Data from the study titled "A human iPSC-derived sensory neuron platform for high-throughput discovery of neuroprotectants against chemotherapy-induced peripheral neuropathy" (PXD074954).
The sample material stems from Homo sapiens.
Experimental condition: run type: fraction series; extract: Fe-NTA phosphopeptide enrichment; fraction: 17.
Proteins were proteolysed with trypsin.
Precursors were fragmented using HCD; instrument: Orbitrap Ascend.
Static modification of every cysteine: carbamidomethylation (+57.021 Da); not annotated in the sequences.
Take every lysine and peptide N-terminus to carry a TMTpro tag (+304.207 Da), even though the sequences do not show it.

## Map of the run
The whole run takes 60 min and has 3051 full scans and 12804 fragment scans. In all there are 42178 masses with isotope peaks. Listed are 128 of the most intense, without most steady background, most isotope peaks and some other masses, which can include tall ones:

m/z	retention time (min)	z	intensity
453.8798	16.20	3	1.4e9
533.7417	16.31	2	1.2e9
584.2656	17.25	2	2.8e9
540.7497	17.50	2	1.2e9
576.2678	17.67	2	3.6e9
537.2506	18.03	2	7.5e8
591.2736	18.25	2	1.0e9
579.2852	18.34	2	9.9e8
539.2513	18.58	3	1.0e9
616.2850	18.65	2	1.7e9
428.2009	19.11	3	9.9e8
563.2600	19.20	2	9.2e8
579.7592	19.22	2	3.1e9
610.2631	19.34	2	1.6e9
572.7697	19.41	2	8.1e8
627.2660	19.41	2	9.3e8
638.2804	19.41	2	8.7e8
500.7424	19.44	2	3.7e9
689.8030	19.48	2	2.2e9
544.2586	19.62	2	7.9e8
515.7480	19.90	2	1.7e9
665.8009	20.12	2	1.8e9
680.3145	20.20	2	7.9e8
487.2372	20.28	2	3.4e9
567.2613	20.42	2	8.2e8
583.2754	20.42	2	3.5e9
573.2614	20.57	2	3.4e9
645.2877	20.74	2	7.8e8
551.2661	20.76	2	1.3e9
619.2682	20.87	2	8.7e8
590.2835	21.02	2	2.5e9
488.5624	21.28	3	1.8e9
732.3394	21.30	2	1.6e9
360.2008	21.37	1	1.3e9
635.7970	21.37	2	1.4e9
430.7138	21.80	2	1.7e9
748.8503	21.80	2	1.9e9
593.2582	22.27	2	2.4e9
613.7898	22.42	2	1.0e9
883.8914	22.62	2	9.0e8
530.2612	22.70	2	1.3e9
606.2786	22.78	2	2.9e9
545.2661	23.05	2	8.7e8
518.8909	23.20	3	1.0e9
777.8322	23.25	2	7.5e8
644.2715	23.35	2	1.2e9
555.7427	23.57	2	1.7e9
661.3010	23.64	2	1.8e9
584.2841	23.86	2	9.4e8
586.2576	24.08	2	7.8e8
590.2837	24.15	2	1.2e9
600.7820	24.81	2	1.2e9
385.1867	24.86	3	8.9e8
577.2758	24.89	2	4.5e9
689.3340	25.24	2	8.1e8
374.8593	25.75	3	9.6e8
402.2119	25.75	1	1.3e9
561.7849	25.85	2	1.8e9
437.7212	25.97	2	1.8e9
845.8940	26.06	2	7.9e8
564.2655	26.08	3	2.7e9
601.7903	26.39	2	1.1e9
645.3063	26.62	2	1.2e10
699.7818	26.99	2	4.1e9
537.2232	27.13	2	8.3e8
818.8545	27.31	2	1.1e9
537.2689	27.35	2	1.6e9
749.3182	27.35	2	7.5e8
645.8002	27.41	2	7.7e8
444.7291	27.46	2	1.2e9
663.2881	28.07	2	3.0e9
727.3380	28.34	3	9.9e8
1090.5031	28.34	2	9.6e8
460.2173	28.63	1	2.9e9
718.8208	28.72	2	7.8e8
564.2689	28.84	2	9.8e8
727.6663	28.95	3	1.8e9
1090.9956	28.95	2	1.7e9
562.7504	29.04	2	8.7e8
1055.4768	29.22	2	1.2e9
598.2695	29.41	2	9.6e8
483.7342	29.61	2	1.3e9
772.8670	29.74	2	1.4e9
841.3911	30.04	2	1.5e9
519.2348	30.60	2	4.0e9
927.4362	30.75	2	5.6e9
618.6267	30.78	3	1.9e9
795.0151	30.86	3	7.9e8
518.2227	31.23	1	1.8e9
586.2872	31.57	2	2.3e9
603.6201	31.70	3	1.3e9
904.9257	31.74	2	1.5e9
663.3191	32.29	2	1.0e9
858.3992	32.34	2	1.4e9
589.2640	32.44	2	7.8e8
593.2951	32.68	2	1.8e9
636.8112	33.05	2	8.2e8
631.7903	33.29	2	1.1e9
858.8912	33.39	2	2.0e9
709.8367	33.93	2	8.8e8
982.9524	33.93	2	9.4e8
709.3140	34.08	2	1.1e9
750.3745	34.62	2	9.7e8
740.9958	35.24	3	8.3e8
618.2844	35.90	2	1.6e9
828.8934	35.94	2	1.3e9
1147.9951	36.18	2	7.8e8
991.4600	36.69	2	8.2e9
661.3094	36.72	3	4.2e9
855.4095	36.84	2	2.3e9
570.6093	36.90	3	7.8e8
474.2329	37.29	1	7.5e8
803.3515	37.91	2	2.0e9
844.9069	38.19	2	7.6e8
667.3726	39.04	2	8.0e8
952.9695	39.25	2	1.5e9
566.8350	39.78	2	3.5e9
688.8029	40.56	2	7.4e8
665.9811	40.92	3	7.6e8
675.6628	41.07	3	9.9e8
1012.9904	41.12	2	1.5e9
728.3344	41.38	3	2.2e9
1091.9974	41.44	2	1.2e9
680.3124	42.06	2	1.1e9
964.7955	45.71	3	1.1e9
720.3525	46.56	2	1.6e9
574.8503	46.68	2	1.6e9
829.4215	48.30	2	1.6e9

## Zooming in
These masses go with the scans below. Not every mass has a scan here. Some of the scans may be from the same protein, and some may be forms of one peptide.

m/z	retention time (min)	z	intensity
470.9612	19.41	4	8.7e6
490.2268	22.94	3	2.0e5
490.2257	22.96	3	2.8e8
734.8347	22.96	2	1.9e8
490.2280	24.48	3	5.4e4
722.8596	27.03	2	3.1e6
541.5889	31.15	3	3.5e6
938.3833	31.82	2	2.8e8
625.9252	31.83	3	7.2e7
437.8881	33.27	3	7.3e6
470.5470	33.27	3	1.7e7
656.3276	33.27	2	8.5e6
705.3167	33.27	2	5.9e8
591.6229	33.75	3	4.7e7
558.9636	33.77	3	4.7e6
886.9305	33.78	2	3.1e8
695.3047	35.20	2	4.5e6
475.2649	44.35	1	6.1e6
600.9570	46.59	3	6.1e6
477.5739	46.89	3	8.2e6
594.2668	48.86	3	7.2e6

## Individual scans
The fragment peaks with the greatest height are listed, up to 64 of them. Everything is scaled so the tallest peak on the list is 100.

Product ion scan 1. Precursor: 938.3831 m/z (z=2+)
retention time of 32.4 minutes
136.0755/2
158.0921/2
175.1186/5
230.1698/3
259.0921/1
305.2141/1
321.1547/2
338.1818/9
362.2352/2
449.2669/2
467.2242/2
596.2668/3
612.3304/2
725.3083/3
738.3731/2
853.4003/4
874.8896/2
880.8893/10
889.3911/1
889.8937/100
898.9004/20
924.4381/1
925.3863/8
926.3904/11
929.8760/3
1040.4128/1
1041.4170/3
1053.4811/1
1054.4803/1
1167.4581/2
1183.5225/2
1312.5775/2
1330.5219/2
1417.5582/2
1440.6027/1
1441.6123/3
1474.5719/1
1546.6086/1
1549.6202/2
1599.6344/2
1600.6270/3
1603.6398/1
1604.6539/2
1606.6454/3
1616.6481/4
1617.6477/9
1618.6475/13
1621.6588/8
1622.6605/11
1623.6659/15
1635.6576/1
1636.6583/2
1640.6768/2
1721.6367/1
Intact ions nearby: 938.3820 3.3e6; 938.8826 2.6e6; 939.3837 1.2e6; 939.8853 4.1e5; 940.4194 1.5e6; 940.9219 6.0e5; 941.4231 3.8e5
Top hit: GSYGS[+79.9663]DAEEEEYR - 0.99
Protein: Tight junction protein 2 (TJP2, Q9UDY2)
What each peak is: y1 (175.1186); y2 (338.1818); y3 (467.2242); y4 (596.2668); y5 (725.3083); y7 (925.3863); y8 (1040.4128); b1 (362.2352); b2 (449.2669); b3 (612.3304); y1-NH3 (158.0921); y2-NH3 (321.1547); b5-H3PO4 (738.3731); b6-H3PO4 (853.4003); b7-H3PO4 (924.4381); b8-H3PO4 (1053.4811); b11-H3PO4 (1440.6027); prec-H3PO4++ (889.3911); prec-NH3++ (929.8760); immonium Y (136.0755); tag ion (305.2141); b8-H3PO4 13C (1054.4803)

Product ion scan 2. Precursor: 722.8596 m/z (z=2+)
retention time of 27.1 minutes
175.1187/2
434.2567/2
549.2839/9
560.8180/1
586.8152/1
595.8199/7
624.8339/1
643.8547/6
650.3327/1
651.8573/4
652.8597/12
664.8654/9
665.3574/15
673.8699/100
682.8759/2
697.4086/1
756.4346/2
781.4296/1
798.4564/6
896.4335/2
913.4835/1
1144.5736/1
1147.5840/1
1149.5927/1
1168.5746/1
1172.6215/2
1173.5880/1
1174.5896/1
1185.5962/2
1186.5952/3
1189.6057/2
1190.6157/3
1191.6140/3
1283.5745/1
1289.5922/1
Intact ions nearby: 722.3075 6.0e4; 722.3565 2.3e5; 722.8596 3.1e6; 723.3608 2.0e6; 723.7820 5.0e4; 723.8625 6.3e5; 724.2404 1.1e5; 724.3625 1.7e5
Top hit: EDTPSRLS[+79.9663]R - 0.50; EDTPS[+79.9663]RLSR - 0.45
The doubt is over which residue is modified.
Protein: Tight junction protein 2 (TJP2, Q9UDY2)
What each peak is (best match): y1 (175.1187); y7 (896.4335); b1 (434.2567); b2 (549.2839); b3 (650.3327); y6-H3PO4 (697.4086); y7-H3PO4 (798.4564); y8-H3PO4 (913.4835); b8-H3PO4 (1172.6215); b8-H3PO4++ (586.8152); prec-H3PO4++ (673.8699)

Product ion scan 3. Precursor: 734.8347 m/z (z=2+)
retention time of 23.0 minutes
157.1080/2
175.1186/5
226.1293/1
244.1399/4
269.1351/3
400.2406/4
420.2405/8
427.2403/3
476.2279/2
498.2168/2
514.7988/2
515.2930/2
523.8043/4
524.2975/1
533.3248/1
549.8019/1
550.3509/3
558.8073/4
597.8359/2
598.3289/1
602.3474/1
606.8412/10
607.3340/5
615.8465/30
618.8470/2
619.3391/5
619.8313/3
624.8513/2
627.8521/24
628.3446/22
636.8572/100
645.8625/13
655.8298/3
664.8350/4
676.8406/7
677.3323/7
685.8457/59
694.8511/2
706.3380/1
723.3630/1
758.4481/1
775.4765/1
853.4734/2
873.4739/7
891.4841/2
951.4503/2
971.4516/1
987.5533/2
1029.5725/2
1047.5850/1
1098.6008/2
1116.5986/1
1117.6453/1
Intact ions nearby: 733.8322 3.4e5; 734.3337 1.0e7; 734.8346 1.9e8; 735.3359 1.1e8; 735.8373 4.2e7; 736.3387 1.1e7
Top hit: DLS[+79.9663]RDRS[+79.9663]R - 0.99
Protein: Tight junction protein 2 (TJP2, Q9UDY2)
What each peak is: y1 (175.1186); y3 (498.2168); b1 (420.2405); b2 (533.3248); b5 (971.4516); y1-H2O (157.1080); y2-H3PO4 (244.1399); y3-H3PO4 (400.2406); y7-H3PO4 (951.4503); y7-H3PO4++ (476.2279); b3-H3PO4 (602.3474); b4-H3PO4 (758.4481); b5-H3PO4 (873.4739); b6-H3PO4 (1029.5725); b6-H3PO4++ (515.2930); prec-H3PO4++ (685.8457)

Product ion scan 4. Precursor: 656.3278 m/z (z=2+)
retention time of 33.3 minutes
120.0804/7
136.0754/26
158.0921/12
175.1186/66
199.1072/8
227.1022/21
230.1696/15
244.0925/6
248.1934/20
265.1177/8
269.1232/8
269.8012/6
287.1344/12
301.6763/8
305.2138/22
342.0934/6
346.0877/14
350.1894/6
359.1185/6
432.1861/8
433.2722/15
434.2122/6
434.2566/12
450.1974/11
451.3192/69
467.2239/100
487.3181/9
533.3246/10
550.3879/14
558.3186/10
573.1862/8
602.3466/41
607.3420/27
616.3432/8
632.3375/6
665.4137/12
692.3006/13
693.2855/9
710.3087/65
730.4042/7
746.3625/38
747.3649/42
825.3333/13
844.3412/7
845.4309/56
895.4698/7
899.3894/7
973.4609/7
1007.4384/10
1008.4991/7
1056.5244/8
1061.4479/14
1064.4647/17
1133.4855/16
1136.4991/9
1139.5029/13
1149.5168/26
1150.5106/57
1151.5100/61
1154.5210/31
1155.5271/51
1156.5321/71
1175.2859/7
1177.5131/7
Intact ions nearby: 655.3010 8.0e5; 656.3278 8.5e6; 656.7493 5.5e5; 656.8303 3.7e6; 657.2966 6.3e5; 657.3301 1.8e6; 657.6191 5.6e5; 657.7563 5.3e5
Top hit: S[-18.0106]IDQDYER - 0.90
Protein: Tight junction protein 2 (TJP2, Q9UDY2)
What each peak is: y1 (175.1186); y3 (467.2239); y5 (710.3087); y6 (825.3333); b2 (487.3181); b3 (602.3466); b4 (730.4042); b5 (845.4309); b6 (1008.4991); y1-NH3 (158.0921); y2-NH3 (287.1344); y3-NH3 (450.1974); y5-H2O (692.3006); y5-NH3 (693.2855); internal DQD (359.1185); immonium Y (136.0754); tag ion (305.2138)

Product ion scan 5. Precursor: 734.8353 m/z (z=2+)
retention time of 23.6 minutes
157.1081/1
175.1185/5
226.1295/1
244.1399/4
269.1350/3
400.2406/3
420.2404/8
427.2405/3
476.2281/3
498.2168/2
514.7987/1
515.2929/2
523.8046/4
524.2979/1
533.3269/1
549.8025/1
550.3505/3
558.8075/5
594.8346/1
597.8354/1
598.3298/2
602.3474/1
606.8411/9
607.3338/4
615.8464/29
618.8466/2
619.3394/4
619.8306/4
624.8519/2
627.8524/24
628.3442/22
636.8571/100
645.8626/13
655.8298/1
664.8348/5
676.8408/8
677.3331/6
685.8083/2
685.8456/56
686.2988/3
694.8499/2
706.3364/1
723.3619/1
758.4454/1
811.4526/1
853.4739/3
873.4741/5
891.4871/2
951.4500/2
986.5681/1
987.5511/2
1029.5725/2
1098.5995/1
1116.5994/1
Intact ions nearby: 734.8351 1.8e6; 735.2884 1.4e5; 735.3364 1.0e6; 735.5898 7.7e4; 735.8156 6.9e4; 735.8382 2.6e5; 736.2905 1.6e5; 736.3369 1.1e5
The same precursor as scan 3. The peaks in common include scan 3's b1, b2, y1 and y3.
Top hit: DLS[+79.9663]RDRS[+79.9663]R - 0.99
Protein: Tight junction protein 2 (TJP2, Q9UDY2)
What each peak is: y1 (175.1185); y3 (498.2168); b1 (420.2404); b2 (533.3269); y1-H2O (157.1081); y2-H3PO4 (244.1399); y3-H3PO4 (400.2406); y7-H3PO4 (951.4500); y7-H3PO4++ (476.2281); b3-H3PO4 (602.3474); b4-H3PO4 (758.4454); b5-H3PO4 (873.4741); b6-H3PO4 (1029.5725); b6-H3PO4++ (515.2929); prec-H3PO4++ (685.8456)

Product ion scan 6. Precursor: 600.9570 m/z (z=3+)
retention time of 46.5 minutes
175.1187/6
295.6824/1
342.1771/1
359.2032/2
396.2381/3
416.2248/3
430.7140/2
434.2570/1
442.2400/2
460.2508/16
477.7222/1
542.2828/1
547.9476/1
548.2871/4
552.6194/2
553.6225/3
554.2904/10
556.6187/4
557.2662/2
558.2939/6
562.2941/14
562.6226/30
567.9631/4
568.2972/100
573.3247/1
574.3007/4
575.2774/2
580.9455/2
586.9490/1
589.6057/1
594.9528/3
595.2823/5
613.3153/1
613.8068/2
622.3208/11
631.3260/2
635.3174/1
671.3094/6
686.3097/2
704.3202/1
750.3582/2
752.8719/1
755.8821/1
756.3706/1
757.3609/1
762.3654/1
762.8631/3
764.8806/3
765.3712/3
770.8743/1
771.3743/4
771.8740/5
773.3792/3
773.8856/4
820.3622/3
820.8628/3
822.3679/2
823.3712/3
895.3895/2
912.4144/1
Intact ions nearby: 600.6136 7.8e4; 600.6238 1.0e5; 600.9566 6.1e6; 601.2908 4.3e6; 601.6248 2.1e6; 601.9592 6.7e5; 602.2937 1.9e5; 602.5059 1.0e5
Top hit: ERPSS[+79.9663]REDTPSR - 0.60; ERPS[+79.9663]SREDTPSR - 0.40
The doubt is over which residue is modified.
Protein: Tight junction protein 2 (TJP2, Q9UDY2)
What each peak is (best match): y1 (175.1187); y3 (359.2032); y4 (460.2508); y5 (575.2774); y6 (704.3202); y7++ (430.7140); b1 (434.2570); b2++ (295.6824); b8++ (671.3094); y3-NH3 (342.1771); y4-H2O (442.2400); y5-H2O (557.2662); y6-H2O (686.3097); y11-H3PO4++ (635.3174); b8-H3PO4++ (622.3208); b11-H3PO4++ (764.8806); prec-H3PO4+++ (568.2972); prec-H2O+++ (594.9528); prec-NH3+++ (595.2823)

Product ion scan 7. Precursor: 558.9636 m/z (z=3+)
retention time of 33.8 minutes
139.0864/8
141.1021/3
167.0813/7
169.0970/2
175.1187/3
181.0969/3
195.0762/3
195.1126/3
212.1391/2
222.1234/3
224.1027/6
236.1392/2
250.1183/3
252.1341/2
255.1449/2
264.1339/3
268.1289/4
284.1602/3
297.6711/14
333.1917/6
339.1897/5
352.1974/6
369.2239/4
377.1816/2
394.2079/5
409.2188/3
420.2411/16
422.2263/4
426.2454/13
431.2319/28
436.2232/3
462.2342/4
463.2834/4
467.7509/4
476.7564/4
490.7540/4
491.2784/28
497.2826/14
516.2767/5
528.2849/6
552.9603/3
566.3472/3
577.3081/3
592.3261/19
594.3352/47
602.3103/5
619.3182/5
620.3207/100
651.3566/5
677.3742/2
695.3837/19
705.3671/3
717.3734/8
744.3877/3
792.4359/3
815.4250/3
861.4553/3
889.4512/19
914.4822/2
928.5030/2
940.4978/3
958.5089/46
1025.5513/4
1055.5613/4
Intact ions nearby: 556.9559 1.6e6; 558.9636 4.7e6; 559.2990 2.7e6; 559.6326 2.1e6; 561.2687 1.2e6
Top hit: unidentified

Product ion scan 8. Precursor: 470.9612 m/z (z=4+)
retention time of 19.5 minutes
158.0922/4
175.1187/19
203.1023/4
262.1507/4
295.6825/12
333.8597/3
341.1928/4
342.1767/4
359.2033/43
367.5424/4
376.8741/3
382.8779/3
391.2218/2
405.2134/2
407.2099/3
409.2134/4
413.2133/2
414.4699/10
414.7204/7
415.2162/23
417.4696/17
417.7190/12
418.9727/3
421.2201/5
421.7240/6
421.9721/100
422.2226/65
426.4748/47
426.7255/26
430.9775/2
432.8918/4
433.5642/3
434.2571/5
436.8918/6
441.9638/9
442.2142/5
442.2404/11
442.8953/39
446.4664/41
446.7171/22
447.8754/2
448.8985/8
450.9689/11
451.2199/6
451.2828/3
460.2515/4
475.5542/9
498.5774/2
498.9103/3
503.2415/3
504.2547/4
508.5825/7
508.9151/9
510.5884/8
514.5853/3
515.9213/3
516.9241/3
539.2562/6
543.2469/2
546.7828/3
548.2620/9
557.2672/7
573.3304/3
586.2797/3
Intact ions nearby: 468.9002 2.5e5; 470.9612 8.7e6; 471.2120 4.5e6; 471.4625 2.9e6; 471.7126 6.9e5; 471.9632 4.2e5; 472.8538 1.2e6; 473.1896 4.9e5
Top hit: ERPSS[+79.9663]REDT[+79.9663]PSR - 0.55; ERPS[+79.9663]SREDT[+79.9663]PSR - 0.30; ERPS[+79.9663]S[+79.9663]REDTPSR - 0.15
The doubt is over which residue is modified.
Protein: Tight junction protein 2 (TJP2, Q9UDY2)
What each peak is (best match): y1 (175.1187); y2 (262.1507); y3 (359.2033); b1 (434.2571); b2++ (295.6825); b8+++ (447.8754); y1-NH3 (158.0922); y3-H2O (341.1928); y3-NH3 (342.1767); y4-H3PO4 (442.2404); y5-H3PO4 (557.2672); b2-NH3 (573.3304); prec-H3PO4++++ (446.4664); prec-H3PO4++++ 13C (446.7171)

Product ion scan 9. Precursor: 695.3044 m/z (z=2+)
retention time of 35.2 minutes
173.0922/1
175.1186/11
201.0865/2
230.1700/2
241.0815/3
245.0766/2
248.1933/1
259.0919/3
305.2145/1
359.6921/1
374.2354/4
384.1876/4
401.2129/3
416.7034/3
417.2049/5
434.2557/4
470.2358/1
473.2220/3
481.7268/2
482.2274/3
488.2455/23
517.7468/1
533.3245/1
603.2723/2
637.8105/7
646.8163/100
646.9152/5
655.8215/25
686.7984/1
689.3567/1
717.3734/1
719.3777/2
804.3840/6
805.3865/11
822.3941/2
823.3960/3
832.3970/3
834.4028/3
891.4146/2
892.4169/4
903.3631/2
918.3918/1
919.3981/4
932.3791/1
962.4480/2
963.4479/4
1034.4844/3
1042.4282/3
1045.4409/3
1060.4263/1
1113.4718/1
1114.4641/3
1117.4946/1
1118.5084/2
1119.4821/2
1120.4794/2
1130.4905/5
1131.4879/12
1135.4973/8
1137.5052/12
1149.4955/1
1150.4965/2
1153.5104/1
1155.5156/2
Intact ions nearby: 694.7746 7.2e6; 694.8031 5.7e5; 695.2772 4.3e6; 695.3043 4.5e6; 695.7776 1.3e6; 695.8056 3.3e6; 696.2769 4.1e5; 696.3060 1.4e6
Top hit: S[+79.9663]WEDSPER - 0.99
Protein: Tight junction protein 2 (TJP2, Q9UDY2)
What each peak is: y1 (175.1186); y3 (401.2129); y4 (488.2455); y5 (603.2723); y7 (918.3918); y3-NH3 (384.1876); y4-H2O (470.2358); b3-H3PO4 (689.3567); b4-H3PO4 (804.3840); b5-H3PO4 (891.4146); tag ion (305.2145)

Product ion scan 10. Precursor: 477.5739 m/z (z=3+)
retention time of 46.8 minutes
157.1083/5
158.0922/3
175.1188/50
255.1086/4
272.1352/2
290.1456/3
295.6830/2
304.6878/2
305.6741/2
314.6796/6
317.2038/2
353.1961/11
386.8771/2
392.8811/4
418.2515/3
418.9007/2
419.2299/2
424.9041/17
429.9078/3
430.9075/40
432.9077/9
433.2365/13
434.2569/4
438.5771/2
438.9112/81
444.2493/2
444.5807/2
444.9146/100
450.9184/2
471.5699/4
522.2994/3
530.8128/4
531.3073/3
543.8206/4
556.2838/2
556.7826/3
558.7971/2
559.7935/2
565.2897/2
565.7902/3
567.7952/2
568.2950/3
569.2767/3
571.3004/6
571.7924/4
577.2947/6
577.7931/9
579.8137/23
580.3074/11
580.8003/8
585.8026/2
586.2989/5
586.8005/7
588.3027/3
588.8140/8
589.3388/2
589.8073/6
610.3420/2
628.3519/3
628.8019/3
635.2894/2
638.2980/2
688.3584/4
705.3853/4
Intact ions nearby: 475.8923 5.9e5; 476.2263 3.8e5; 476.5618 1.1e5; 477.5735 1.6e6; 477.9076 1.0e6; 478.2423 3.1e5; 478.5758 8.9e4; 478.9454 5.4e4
Top hit: ERDLS[+79.9663]RDR - 0.99
Protein: Tight junction protein 2 (TJP2, Q9UDY2)
What each peak is: y1 (175.1188); y2 (290.1456); b1 (434.2569); b2++ (295.6830); b3 (705.3853); b3++ (353.1961); b7++ (628.8019); y1-H2O (157.1083); y1-NH3 (158.0922); y2-H2O (272.1352); y5-H3PO4 (628.3519); y5-H3PO4++ (314.6796); b3-NH3 (688.3584); b5-H3PO4++ (444.2493); b6-H3PO4++ (522.2994); b7-H3PO4++ (579.8137); prec-H3PO4+++ (444.9146); prec-H2O+++ (471.5699)

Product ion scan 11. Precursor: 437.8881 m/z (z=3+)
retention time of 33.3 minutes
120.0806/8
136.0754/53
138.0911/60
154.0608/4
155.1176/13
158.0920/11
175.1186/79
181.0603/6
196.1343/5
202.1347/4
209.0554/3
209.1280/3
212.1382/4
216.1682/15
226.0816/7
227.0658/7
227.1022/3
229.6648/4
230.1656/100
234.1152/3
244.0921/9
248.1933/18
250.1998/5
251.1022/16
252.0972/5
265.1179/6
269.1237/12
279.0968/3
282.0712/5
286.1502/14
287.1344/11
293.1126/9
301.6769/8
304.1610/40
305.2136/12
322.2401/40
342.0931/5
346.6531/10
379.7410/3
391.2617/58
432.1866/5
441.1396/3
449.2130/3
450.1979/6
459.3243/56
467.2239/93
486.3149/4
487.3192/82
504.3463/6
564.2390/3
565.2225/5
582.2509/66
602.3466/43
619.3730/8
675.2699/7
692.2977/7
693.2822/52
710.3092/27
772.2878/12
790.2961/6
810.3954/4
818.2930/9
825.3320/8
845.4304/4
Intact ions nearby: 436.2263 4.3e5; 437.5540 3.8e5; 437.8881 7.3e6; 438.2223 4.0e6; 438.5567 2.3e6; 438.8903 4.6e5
Same neutral mass as scan 4, in a different charge state and at about the same time. Shared peaks include scan 4's b2, b3, b5, y1, y3, y5 and y6.
Top hit: S[-18.0106]IDQDYER - 0.85
Protein: Tight junction protein 2 (TJP2, Q9UDY2)
What each peak is: y1 (175.1186); y2 (304.1610); y3 (467.2239); y3++ (234.1152); y4 (582.2509); y5 (710.3092); y6 (825.3320); b2 (487.3192); b3 (602.3466); b5 (845.4304); y1-NH3 (158.0920); y2-H2O (286.1502); y2-NH3 (287.1344); y3-H2O (449.2130); y3-NH3 (450.1979); y4-H2O (564.2390); y4-NH3 (565.2225); y5-H2O (692.2977); y5-NH3 (693.2822); y5-H2O++ (346.6531); a2 (459.3243); internal DQ (244.0921); internal DY-CO (251.1022); internal YE-CO (265.1179); internal DY (279.0968); internal YE (293.1126); immonium Y (136.0754); tag ion (305.2136)

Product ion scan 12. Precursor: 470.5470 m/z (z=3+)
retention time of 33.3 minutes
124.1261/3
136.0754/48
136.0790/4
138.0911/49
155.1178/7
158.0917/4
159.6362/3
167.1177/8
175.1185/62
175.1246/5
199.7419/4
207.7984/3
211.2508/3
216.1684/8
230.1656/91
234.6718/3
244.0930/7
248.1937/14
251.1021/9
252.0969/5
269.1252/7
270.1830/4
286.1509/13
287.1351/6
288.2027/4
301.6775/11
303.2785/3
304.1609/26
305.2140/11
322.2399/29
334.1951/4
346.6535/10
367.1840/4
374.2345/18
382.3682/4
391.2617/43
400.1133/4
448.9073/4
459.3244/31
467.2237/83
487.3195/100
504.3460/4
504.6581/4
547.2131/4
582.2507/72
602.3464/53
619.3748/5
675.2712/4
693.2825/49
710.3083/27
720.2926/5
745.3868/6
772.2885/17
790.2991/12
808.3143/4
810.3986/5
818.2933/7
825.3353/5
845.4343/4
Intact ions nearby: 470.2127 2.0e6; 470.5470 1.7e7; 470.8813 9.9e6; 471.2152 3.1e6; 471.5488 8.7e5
Against scan 11, this peptide measures about 97.98 Da heavier. The peaks in common include scan 11's y1, y2, y3, y4, y5 and y6.
Top hit: S[+79.9663]IDQDYER - 0.99
Protein: Tight junction protein 2 (TJP2, Q9UDY2)
What each peak is: y1 (175.1185); y2 (304.1609); y3 (467.2237); y4 (582.2507); y5 (710.3083); y6 (825.3353); y1-NH3 (158.0917); y2-H2O (286.1509); y2-NH3 (287.1351); y5-NH3 (693.2825); y5-H2O++ (346.6535); y6-NH3 (808.3143); b2-H3PO4 (487.3195); b3-H3PO4 (602.3464); b5-H3PO4 (845.4343); internal DQ (244.0930); immonium Y (136.0754); tag ion (305.2140)

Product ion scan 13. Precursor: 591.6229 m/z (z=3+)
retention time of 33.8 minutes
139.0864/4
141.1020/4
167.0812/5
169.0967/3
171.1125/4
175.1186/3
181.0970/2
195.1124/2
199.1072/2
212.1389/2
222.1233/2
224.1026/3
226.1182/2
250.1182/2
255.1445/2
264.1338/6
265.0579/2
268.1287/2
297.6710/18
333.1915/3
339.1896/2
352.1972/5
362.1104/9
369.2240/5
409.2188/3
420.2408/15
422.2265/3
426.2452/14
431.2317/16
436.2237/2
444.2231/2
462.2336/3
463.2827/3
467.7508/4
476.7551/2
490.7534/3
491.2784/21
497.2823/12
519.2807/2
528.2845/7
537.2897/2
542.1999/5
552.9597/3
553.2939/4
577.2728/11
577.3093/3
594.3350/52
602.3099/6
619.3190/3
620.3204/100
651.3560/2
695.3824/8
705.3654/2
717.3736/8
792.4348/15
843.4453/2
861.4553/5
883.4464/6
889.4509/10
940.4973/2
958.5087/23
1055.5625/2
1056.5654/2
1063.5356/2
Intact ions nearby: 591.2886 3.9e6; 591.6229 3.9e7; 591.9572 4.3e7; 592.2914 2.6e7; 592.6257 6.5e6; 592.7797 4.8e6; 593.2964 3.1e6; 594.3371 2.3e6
Top hit: DAEPPS[+79.9663]PTPAGPPR - 0.99
Protein: Adenylate cyclase type 6 (ADCY6, O43306)
What each peak is: y1 (175.1186); y3 (369.2240); y4 (426.2452); y5 (497.2823); y6 (594.3350); y6++ (297.6710); y7 (695.3824); y8 (792.4348); y11++ (577.2728); b1 (420.2408); b2 (491.2784); b3 (620.3204); b4 (717.3736); y2-NH3 (255.1445); y3-NH3 (352.1972); y4-NH3 (409.2188); y6-NH3 (577.3093); y7-H2O++ (339.1896); y9-H3PO4 (861.4553); y9-H3PO4++ (431.2317); y10-H3PO4 (958.5087); y11-H3PO4 (1055.5625); y11-H3PO4++ (528.2845); b3-H2O (602.3099); b6-H3PO4 (883.4464); a2 (463.2827); internal PA-CO (141.1020); internal PA (169.0967); internal PT-CO (171.1125); internal PT-H2O (181.0970); internal PP (195.1124); internal PT (199.1072); internal PAG (226.1182); internal PS[+79.9663] (265.0579); internal PPS[+79.9663] (362.1104); y11-H3PO4 13C (1056.5654)

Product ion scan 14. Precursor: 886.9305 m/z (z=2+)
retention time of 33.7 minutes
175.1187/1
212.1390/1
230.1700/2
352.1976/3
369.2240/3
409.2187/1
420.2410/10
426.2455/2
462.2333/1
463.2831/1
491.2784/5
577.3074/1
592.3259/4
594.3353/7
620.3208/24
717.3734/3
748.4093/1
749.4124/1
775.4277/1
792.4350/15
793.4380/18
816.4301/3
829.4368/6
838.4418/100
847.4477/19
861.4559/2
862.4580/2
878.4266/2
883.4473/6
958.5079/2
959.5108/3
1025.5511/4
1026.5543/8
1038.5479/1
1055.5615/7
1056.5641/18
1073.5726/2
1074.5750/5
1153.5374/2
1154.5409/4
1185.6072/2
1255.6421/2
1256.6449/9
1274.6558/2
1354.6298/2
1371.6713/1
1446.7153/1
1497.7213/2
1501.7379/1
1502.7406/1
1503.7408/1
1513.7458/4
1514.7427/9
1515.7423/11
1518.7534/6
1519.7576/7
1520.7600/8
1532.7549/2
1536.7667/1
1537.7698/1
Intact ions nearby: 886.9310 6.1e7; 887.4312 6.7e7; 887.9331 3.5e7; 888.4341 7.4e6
The same neutral mass as scan 13, at another charge and at about the same time. Shared peaks include scan 13's b2, b3, b4, y1, y3, y4, y6 and y8.
Top hit: DAEPPS[+79.9663]PTPAGPPR - 0.99
Protein: Adenylate cyclase type 6 (ADCY6, O43306)
What each peak is: y1 (175.1187); y3 (369.2240); y4 (426.2455); y6 (594.3353); y8 (792.4350); y11 (1153.5374); b1 (420.2410); b2 (491.2784); b3 (620.3208); b4 (717.3734); y3-NH3 (352.1976); y4-NH3 (409.2187); y6-NH3 (577.3074); y9-H3PO4 (861.4559); y10-H3PO4 (958.5079); y11-H3PO4 (1055.5615); y13-H3PO4 (1255.6421); b6-H3PO4 (883.4473); a2 (463.2831); a3 (592.3259); y9-H3PO4 13C (862.4580)

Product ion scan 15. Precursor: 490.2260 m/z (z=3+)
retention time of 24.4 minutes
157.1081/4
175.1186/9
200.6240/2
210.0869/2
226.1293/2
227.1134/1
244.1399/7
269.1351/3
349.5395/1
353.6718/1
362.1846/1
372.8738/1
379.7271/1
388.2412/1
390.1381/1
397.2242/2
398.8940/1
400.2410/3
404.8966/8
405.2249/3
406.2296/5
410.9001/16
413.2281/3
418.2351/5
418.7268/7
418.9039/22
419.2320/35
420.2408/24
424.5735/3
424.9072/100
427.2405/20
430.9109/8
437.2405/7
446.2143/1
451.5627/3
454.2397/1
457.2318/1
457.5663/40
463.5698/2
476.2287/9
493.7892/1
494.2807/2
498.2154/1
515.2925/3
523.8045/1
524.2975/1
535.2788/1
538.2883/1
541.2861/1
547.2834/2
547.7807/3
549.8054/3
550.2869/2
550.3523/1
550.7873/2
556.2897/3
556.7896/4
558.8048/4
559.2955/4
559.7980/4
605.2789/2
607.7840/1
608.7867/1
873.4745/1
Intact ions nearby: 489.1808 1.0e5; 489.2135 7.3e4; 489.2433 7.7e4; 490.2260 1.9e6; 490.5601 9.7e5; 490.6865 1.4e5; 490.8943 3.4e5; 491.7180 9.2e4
The same neutral mass as scan 5, in a different charge state. The peaks in common include scan 5's b1, y1 and y3.
Top hit: DLS[+79.9663]RDRS[+79.9663]R - 0.99
Protein: Tight junction protein 2 (TJP2, Q9UDY2)
What each peak is: y1 (175.1186); y3 (498.2154); b1 (420.2408); y1-H2O (157.1081); y2-H3PO4 (244.1399); y3-H3PO4 (400.2410); y3-H3PO4++ (200.6240); y7-H3PO4++ (476.2287); b4-H3PO4++ (379.7271); b5-H3PO4 (873.4745); b5-H3PO4++ (437.2405); b6-H3PO4++ (515.2925); prec-H3PO4+++ (457.5663)

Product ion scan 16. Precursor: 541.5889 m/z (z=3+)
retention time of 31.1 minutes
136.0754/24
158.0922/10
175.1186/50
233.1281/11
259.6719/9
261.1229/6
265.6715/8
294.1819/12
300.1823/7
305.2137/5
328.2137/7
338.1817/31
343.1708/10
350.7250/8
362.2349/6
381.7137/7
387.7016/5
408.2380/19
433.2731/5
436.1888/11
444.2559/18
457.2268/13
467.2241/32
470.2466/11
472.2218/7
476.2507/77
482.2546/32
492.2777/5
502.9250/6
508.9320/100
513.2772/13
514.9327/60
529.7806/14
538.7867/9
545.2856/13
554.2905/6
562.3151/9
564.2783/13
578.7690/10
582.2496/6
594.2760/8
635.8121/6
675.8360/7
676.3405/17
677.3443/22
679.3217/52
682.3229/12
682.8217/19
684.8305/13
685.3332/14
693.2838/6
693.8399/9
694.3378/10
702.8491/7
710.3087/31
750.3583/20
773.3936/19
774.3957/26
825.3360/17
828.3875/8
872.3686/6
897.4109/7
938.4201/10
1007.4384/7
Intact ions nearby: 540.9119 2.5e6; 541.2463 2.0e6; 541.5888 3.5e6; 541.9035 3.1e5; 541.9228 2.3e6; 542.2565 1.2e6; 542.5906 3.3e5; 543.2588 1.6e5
Against scan 12, the neutral mass is about 213.13 Da heavier. Recurring here: that scan's y1, y3, y4, y5 and y6.
Top hit: GRS[+79.9663]IDQDYER - 0.99
Protein: Tight junction protein 2 (TJP2, Q9UDY2)
What each peak is: y1 (175.1186); y3 (467.2241); y4 (582.2496); y5 (710.3087); y6 (825.3360); y7 (938.4201); b1 (362.2349); b2++ (259.6719); b3 (685.3332); b3++ (343.1708); b5++ (457.2268); b7++ (578.7690); y1-NH3 (158.0922); y5-NH3 (693.2838); y8-H3PO4 (1007.4384); b3-H3PO4++ (294.1819); b4-H3PO4++ (350.7250); b5-H3PO4++ (408.2380); b7-H3PO4++ (529.7806); b9-H3PO4++ (675.8360); prec-H3PO4+++ (508.9320); immonium Y (136.0754); tag ion (305.2137)

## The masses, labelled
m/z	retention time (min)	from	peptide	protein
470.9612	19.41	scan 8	ERPSS[+79.9663]REDT[+79.9663]PSR (site uncertain)	TJP2
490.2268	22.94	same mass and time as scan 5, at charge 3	DLS[+79.9663]RDRS[+79.9663]R	TJP2
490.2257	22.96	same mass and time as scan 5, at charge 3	DLS[+79.9663]RDRS[+79.9663]R	TJP2
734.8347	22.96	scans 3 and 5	DLS[+79.9663]RDRS[+79.9663]R	TJP2
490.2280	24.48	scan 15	DLS[+79.9663]RDRS[+79.9663]R	TJP2
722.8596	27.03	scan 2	EDTPSRLS[+79.9663]R (site uncertain)	TJP2
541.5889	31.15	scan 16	GRS[+79.9663]IDQDYER	TJP2
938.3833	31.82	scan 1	GSYGS[+79.9663]DAEEEEYR	TJP2
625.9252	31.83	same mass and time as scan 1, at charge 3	GSYGS[+79.9663]DAEEEEYR	TJP2
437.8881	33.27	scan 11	S[-18.0106]IDQDYER	TJP2
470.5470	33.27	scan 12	S[+79.9663]IDQDYER	TJP2
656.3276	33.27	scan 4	S[-18.0106]IDQDYER	TJP2
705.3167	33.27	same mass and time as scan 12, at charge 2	S[+79.9663]IDQDYER	TJP2
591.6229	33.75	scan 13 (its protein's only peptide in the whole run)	DAEPPS[+79.9663]PTPAGPPR	ADCY6 (rests on one peptide)
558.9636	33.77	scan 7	unknown	-
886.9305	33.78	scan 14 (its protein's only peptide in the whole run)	DAEPPS[+79.9663]PTPAGPPR	ADCY6 (rests on one peptide)
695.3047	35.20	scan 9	S[+79.9663]WEDSPER	TJP2
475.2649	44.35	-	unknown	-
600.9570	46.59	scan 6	ERPSS[+79.9663]REDTPSR (site uncertain)	TJP2
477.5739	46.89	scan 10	ERDLS[+79.9663]RDR	TJP2
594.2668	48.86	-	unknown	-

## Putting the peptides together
- Scans 1, 2, 3, 4, 5, 6, 8, 9, 10, 11, 12, 15 and 16: 8 peptides of Tight junction protein 2 (TJP2, Q9UDY2). These scans cover residues 170-177, 188-197, 242-251, 437-451 and 1155-1167 of its 1190 residues.